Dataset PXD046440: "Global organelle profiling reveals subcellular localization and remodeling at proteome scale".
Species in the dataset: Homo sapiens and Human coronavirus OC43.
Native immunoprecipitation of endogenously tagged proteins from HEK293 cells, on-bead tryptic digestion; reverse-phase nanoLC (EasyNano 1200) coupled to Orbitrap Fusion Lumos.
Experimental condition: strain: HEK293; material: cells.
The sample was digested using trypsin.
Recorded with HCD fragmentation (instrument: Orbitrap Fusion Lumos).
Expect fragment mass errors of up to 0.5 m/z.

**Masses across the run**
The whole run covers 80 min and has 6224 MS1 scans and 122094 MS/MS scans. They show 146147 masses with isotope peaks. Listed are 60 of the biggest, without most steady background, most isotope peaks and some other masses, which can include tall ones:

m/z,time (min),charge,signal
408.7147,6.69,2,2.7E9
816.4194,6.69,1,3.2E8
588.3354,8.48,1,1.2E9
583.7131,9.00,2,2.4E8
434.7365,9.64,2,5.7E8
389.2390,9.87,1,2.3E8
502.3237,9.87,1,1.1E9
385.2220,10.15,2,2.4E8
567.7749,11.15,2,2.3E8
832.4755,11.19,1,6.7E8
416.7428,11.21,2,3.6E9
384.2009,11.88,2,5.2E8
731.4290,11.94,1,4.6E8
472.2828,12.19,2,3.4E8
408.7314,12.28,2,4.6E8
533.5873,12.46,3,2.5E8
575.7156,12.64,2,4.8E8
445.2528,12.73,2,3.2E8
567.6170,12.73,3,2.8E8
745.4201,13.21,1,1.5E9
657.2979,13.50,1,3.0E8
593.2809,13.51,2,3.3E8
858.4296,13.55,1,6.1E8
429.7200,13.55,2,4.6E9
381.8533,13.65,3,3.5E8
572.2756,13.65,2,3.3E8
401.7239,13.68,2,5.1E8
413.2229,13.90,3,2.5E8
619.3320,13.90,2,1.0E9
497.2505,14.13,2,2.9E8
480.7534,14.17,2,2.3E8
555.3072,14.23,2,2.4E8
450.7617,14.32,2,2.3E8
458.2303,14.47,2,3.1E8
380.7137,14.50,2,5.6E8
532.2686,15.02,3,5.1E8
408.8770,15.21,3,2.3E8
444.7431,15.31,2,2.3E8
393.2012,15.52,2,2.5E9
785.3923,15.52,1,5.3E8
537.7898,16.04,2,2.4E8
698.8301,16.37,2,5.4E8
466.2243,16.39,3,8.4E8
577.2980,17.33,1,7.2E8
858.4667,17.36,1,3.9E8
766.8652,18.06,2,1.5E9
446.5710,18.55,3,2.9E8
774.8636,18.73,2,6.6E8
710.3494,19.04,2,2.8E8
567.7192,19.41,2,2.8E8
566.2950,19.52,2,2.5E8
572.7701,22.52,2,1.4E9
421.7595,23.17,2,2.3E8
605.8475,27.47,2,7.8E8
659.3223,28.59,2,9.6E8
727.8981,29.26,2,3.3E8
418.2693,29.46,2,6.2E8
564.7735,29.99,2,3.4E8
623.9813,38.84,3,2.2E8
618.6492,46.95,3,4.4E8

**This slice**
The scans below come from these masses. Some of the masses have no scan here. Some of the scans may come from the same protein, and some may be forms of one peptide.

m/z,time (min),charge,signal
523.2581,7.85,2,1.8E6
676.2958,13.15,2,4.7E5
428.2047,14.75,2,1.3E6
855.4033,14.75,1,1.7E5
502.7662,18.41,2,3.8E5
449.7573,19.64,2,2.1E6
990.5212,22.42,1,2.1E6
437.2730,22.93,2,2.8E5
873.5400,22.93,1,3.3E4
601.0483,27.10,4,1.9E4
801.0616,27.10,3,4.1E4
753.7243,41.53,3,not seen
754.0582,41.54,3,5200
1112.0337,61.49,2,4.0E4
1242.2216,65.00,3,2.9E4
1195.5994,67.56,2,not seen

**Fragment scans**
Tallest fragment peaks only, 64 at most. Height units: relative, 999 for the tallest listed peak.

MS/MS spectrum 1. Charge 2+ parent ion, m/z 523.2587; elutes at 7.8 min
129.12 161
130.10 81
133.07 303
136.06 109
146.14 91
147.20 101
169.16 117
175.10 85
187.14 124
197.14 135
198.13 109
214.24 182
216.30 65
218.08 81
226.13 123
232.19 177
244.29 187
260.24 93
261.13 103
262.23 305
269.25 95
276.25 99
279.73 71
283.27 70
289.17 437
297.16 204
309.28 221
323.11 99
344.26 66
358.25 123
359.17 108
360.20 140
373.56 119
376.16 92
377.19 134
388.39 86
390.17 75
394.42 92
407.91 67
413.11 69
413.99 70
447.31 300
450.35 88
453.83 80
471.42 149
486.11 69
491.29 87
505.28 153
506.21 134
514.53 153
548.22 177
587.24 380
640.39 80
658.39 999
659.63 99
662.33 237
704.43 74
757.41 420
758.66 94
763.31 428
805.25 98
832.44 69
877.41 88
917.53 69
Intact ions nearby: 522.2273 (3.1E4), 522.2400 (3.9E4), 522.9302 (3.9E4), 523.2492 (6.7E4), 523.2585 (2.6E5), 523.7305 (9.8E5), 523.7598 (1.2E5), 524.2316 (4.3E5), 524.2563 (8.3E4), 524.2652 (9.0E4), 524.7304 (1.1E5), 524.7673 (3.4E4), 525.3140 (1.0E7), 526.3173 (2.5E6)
Assignments:
* 147.20 = y1
* 244.29 = y2
* 358.25 = y3
* 587.24 = y5
* 658.39 = y6
* 757.41 = y7
* 917.53 = y8
* 129.12 = b2
* 289.17 = b3
* 226.13 = y2-H2O
* 640.39 = y6-H2O
* 261.13 = a3
* 360.20 = a4
* 514.53 = precursor-H2O++
ID: AGC(cam)VATQNPK
Estimated confidence: 99%
Next best: none

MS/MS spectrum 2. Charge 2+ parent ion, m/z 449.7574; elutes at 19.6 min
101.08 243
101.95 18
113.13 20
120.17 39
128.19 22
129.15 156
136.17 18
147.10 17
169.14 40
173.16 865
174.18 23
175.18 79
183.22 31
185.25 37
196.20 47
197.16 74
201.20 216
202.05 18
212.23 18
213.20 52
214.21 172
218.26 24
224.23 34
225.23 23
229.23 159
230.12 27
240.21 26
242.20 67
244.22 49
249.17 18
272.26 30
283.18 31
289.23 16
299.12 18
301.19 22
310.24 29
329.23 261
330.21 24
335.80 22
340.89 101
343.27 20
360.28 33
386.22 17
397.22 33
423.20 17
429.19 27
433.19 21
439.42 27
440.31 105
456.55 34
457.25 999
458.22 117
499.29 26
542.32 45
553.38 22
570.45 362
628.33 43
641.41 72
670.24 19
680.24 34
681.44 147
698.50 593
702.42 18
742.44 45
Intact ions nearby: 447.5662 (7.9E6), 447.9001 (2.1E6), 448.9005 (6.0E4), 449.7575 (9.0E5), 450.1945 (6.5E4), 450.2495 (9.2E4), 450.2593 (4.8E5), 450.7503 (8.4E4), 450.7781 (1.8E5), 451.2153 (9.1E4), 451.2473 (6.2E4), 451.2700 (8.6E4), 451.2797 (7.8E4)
Assignments:
* 175.18 = y1
* 289.23 = y2
* 360.28 = y3
* 457.25 = y4
* 229.23 = y4++
* 570.45 = y5
* 698.50 = y6
* 201.20 = b2
* 329.23 = b3
* 272.26 = y2-NH3
* 440.31 = y4-NH3
* 553.38 = y5-NH3
* 681.44 = y6-NH3
* 183.22 = b2-H2O
* 173.16 = a2
* 301.19 = a3
* 458.22 = y4 isotope
ID: SIQIPANR
Estimated confidence: 99%
Next best: none

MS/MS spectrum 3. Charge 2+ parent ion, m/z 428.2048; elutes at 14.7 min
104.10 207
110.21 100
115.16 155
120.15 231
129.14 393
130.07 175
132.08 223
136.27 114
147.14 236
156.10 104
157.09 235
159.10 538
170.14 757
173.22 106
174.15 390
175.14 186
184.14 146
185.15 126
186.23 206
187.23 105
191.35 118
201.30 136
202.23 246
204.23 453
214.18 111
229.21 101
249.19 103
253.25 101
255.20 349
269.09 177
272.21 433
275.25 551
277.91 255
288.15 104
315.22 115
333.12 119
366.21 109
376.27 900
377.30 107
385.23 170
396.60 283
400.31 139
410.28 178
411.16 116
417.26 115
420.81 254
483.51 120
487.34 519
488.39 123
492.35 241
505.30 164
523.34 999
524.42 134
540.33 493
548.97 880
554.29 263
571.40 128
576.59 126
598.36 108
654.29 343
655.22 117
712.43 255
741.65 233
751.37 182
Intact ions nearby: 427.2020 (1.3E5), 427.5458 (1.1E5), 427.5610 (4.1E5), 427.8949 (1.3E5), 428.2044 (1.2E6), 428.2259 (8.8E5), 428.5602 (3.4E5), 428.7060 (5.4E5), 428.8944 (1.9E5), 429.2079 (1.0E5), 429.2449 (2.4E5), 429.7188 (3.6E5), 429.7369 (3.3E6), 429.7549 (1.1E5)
Assignments:
* 147.14 = y1
* 204.23 = y2
* 275.25 = y3
* 376.27 = y4
* 523.34 = y5
* 654.29 = y6
* 202.23 = b2
* 333.12 = b3
* 129.14 = y1-H2O
* 186.23 = y2-H2O
* 505.30 = y5-H2O
* 184.14 = b2-H2O
* 315.22 = b3-H2O
* 174.15 = a2
* 104.10 = imm(M)
* 120.15 = imm(F)
* 377.30 = y4 isotope
* 524.42 = y5 isotope
* 655.22 = y6 isotope
ID: NSMFTAGK
Estimated confidence: 99%
Next best: none

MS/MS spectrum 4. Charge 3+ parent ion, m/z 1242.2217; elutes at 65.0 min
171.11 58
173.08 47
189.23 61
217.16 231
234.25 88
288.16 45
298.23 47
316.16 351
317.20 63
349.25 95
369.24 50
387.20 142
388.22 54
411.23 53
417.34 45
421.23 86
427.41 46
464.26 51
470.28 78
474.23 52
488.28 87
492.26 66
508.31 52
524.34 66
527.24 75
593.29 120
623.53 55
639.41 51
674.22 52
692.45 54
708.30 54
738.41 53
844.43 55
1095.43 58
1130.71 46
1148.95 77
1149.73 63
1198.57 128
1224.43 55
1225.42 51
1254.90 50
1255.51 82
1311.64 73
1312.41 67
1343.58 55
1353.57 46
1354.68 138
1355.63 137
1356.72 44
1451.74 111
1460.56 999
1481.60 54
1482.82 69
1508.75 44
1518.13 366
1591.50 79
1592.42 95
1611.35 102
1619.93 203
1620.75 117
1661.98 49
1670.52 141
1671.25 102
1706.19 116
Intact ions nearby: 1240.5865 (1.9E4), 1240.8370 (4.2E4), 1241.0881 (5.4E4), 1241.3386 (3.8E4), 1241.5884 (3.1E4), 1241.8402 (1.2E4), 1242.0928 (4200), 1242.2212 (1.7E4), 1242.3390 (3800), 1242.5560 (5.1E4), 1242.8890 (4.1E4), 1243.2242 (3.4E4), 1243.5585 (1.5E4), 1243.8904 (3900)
Assignments:
* 234.25 = y2
* 349.25 = y3
* 464.26 = y4
* 593.29 = y5
* 708.30 = y6
* 1095.43 = y9
* 1224.43 = y10
* 1353.57 = y11
* 1481.60 = y12
* 1354.68 = y23++
* 217.16 = b2
* 316.16 = b3
* 387.20 = b4
* 488.28 = b5
* 692.45 = b7
* 298.23 = b3-H2O
* 369.24 = b4-H2O
* 470.28 = b5-H2O
* 527.24 = b6-H2O
* 1482.82 = b15-H2O
* 189.23 = a2
* 288.16 = a3
* 1225.42 = y10 isotope
ID: TDVATGFDPLSLLVAETEQQQKEEEEEDEDDSK
Estimated confidence: 99%
Next best: none

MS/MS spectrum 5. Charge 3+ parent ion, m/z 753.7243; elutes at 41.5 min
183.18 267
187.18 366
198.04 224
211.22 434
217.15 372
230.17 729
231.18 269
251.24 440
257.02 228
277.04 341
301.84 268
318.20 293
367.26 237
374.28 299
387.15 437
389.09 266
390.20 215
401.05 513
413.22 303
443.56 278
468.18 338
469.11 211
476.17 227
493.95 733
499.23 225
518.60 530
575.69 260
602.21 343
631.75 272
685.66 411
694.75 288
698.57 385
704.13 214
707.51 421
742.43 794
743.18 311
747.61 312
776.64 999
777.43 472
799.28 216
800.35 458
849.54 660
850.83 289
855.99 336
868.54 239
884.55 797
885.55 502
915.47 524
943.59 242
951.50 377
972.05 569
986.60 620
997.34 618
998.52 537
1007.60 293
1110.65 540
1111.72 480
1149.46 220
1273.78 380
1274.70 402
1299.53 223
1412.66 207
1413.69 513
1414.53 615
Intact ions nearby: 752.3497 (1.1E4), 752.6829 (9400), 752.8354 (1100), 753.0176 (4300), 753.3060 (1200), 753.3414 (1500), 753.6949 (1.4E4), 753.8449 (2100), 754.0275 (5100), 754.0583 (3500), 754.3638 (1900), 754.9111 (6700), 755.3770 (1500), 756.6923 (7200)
Assignments:
* 698.57 = y6
* 884.55 = y7
* 1110.65 = y9
* 1273.78 = y10
* 742.43 = y12++
* 251.24 = b2
* 389.09 = b7++
* 986.60 = b9
* 493.95 = b9++
* 575.69 = b10++
* 631.75 = b11++
* 885.55 = y7 isotope
* 1111.72 = y9 isotope
ID: LHQDPGQPLYILWNAHTQK
Estimated confidence: 99%
Next best: none

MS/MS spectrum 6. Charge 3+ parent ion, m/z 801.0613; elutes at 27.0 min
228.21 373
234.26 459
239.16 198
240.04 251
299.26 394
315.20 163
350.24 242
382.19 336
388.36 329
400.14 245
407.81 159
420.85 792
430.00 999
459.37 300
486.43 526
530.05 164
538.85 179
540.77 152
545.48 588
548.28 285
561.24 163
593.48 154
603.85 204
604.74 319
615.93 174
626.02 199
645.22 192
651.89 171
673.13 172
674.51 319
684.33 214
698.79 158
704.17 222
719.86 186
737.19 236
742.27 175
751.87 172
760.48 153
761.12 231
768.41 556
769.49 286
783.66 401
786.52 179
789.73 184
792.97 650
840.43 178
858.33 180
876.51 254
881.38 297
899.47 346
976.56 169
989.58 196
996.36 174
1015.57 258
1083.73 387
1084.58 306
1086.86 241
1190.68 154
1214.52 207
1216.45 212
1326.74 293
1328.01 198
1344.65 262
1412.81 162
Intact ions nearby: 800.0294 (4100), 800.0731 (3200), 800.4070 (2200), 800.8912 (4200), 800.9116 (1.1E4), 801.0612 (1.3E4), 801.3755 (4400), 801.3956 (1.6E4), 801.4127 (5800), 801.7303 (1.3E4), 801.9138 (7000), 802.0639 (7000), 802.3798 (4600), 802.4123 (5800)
Assignments:
* 234.26 = y2
* 548.28 = y5
* 768.41 = y7
* 881.38 = y8
* 996.36 = y9
* 1083.73 = y10
* 1412.81 = y14
* 459.37 = b4
* 674.51 = b6
* 388.36 = b7++
* 876.51 = b8
* 989.58 = b9
* 538.85 = b10++
* 1190.68 = b12
* 761.12 = b15++
* 545.48 = b16+++
* 626.02 = y12-H2O++
* 769.49 = y7 isotope
ID: HAHLSQTTLSGGQSDLGYNSLSK
Estimated confidence: 99%
Next best: none

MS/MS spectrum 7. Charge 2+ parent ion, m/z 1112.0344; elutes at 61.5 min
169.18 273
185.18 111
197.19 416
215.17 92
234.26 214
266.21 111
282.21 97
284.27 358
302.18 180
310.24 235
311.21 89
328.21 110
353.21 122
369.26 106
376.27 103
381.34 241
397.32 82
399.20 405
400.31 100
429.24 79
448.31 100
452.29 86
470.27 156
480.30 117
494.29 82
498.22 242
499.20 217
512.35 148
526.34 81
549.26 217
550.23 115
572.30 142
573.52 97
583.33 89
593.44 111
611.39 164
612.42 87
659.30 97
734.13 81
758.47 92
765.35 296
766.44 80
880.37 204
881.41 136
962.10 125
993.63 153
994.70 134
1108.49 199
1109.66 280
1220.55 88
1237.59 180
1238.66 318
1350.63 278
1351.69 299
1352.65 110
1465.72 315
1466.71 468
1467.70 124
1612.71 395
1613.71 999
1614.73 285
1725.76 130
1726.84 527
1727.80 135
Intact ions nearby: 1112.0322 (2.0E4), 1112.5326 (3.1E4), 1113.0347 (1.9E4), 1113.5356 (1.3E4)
Assignments:
* 234.26 = y2
* 448.31 = y4
* 549.26 = y5
* 765.35 = y7
* 880.37 = y8
* 1108.49 = y10
* 1237.59 = y11
* 1350.63 = y12
* 1465.72 = y13
* 1612.71 = y14
* 1725.76 = y15
* 215.17 = b2
* 302.18 = b3
* 399.20 = b4
* 498.22 = b5
* 611.39 = b6
* 758.47 = b7
* 1220.55 = y11-NH3
* 197.19 = b2-H2O
* 284.27 = b3-H2O
* 480.30 = b5-H2O
* 593.44 = b6-H2O
* 470.27 = a5
* 583.33 = a6
* 400.31 = b4 isotope
* 612.42 = b6 isotope
* 766.44 = y7 isotope
* 881.41 = y8 isotope
ID: VDSPVIFDLEDLDSETDVSK
Estimated confidence: 99%
Next best: none

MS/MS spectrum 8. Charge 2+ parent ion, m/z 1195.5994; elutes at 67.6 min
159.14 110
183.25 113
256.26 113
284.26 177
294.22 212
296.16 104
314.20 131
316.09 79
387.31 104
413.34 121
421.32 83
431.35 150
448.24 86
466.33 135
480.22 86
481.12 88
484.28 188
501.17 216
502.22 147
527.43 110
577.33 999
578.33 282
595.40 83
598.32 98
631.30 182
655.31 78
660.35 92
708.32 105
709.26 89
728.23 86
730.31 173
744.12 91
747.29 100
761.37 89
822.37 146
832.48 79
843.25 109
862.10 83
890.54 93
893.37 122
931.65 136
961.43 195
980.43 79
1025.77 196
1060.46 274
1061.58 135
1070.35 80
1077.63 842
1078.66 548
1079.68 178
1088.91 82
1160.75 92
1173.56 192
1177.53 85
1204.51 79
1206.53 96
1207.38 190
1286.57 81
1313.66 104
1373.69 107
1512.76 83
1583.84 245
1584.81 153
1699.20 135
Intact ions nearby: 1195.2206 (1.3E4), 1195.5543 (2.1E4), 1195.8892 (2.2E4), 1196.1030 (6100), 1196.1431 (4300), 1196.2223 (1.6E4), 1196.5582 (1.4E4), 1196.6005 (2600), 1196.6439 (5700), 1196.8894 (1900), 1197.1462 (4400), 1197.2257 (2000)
Assignments:
* 660.35 = y5
* 761.37 = y6
* 890.54 = y7
* 961.43 = y8
* 1060.46 = y9
* 1173.56 = y10
* 1286.57 = y11
* 1373.69 = y12
* 744.12 = y13++
* 1583.84 = y14
* 316.09 = b3
* 387.31 = b4
* 1061.58 = y9 isotope
* 1584.81 = y14 isotope
ID: TDVATGFDPLSLLVAETEQQQK
Estimated confidence: 90%
Next best: none

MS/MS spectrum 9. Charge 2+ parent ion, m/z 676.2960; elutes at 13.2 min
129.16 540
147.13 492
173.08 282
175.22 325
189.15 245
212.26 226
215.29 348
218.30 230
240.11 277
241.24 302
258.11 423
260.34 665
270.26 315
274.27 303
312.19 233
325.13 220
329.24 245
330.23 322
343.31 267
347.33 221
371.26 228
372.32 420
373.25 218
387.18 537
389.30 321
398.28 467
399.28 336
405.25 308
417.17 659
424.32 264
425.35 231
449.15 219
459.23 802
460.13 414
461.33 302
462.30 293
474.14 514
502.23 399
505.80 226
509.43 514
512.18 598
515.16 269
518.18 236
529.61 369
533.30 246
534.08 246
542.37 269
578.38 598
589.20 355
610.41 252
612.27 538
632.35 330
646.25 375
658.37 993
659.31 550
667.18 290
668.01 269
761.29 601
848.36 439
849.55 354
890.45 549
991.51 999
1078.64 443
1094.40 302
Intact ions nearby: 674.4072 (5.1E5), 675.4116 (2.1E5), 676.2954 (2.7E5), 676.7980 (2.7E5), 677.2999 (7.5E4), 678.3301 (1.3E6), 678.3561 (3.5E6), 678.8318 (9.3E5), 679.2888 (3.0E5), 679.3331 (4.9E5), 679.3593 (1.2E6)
Assignments:
* 147.13 = y1
* 405.25 = y3
* 533.30 = y4
* 646.25 = y5
* 761.29 = y6
* 890.45 = y7
* 991.51 = y8
* 1078.64 = y9
* 173.08 = b2
* 274.27 = b3
* 129.16 = y1-H2O
* 515.16 = y4-H2O
* 343.31 = b4-H2O
* 667.18 = precursor-H2O++
ID: GDTSTEDIQEEK
Estimated confidence: 99%
Next best: none

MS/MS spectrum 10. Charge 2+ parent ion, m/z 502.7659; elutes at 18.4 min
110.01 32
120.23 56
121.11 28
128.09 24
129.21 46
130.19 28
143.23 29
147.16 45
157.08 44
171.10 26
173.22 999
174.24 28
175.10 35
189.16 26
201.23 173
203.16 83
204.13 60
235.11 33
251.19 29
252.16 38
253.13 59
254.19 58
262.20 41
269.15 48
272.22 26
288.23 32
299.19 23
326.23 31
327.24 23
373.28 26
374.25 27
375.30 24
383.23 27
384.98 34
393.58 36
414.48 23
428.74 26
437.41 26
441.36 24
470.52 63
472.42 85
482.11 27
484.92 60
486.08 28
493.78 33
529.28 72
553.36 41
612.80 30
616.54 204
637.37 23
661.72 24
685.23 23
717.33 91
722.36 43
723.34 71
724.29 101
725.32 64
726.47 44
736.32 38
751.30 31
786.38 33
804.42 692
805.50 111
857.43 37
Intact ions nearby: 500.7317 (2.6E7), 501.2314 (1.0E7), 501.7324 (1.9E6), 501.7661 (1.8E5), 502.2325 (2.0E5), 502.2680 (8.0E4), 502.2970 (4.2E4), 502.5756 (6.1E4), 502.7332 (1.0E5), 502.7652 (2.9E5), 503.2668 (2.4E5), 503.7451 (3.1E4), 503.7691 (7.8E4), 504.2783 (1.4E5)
Assignments:
* 147.16 = y1
* 262.20 = y2
* 472.42 = y4
* 529.28 = y5
* 616.54 = y6
* 717.33 = y7
* 804.42 = y8
* 201.23 = b2
* 288.23 = b3
* 786.38 = y8-H2O
* 173.22 = a2
* 805.50 = y8 isotope
ID: SISTSGPLDK
Estimated confidence: 99%
Next best: none

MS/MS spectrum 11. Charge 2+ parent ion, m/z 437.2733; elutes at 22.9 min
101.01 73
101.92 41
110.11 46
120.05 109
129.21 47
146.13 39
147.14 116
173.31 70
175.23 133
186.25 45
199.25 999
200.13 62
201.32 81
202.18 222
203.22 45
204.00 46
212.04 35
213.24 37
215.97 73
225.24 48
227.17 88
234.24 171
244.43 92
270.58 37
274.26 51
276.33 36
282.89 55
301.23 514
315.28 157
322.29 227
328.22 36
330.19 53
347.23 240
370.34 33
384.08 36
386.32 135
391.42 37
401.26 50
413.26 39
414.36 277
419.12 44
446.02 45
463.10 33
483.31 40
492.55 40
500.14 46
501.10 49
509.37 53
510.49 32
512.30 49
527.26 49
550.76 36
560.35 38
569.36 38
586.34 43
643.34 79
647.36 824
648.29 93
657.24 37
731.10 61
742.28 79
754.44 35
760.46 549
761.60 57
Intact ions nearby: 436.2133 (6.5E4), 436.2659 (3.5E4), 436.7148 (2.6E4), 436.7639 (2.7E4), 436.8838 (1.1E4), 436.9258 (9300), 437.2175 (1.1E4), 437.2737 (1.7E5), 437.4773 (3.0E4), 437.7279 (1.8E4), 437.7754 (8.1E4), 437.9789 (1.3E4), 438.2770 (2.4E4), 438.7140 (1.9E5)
Assignments:
* 147.14 = y1
* 234.24 = y2
* 347.23 = y3
* 560.35 = y5
* 647.36 = y6
* 760.46 = y7
* 227.17 = b2
* 527.26 = b5
* 330.19 = y3-NH3
* 315.28 = y6-H2O++
* 509.37 = b5-H2O
* 199.25 = a2
* 648.29 = y6 isotope
* 761.60 = y7 isotope
ID: ILSNVISK
Estimated confidence: 99%
Next best: none

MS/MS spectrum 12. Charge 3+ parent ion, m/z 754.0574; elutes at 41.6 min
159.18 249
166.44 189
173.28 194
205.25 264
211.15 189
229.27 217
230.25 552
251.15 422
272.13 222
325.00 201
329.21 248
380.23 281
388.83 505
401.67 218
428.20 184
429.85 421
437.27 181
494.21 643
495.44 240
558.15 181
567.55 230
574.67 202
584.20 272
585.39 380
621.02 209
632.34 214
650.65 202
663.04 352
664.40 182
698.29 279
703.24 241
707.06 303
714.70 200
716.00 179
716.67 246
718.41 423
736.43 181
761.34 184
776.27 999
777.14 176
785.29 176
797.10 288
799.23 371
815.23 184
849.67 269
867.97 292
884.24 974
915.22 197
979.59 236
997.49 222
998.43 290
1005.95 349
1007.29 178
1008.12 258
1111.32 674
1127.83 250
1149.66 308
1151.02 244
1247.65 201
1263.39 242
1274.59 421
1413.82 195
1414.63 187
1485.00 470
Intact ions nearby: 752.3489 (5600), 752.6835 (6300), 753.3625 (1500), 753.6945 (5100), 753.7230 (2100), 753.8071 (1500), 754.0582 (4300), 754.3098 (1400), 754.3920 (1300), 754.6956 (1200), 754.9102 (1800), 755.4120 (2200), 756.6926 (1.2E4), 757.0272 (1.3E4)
Assignments:
* 584.20 = y5
* 698.29 = y6
* 884.24 = y7
* 997.49 = y8
* 251.15 = b2
* 494.21 = b4
* 776.27 = b7
* 388.83 = b7++
* 437.27 = b8++
* 1149.66 = b10
* 159.18 = imm(W)
* 777.14 = b7 isotope
ID: LHQDPGQPLYILWNAHTQK isolated at M+1
Estimated confidence: 25%
Next best: LHQDPGQPLYILWNAHTQ(deam)K (prob. 10%); LHQDPGQPLYILWN(deam)AHTQK (prob. 5%)

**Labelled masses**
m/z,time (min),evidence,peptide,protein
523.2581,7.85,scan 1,AGC(cam)VATQNPK,DENND4A
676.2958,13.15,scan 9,GDTSTEDIQEEK,DENND4A
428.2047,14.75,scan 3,NSMFTAGK,DENND4A
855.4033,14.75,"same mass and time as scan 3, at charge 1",NSMFTAGK,DENND4A
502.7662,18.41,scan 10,SISTSGPLDK,DENND4A
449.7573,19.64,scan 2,SIQIPANR,DENND4A
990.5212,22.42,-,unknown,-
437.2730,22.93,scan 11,ILSNVISK,DENND4A
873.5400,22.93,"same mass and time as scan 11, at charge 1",ILSNVISK,DENND4A
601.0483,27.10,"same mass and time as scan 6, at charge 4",HAHLSQTTLSGGQSDLGYNSLSK,DENND4A
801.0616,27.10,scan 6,HAHLSQTTLSGGQSDLGYNSLSK,DENND4A
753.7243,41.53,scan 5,LHQDPGQPLYILWNAHTQK,DENND4A
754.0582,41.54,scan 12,LHQDPGQPLYILWNAHTQK isolated at M+1 (only a guess),"DENND4A, if the peptide is right"
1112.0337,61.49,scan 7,VDSPVIFDLEDLDSETDVSK,DENND4A
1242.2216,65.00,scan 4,TDVATGFDPLSLLVAETEQQQKEEEEEDEDDSK,DENND4A
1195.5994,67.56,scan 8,TDVATGFDPLSLLVAETEQQQK,DENND4A

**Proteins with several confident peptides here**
- Scans 1, 2, 3, 4, 5, 6, 7, 8, 9, 10 and 11: 11 peptides of C-myc promoter-binding protein (DENND4A, Q7Z401). These scans cover residues 891-913, 919-930, 1066-1073, 1115-1144, 1161-1193, 1321-1328, 1564-1571, 1587-1596 and 1727-1745 of its 1863 residues. Scan 12 may belong here too.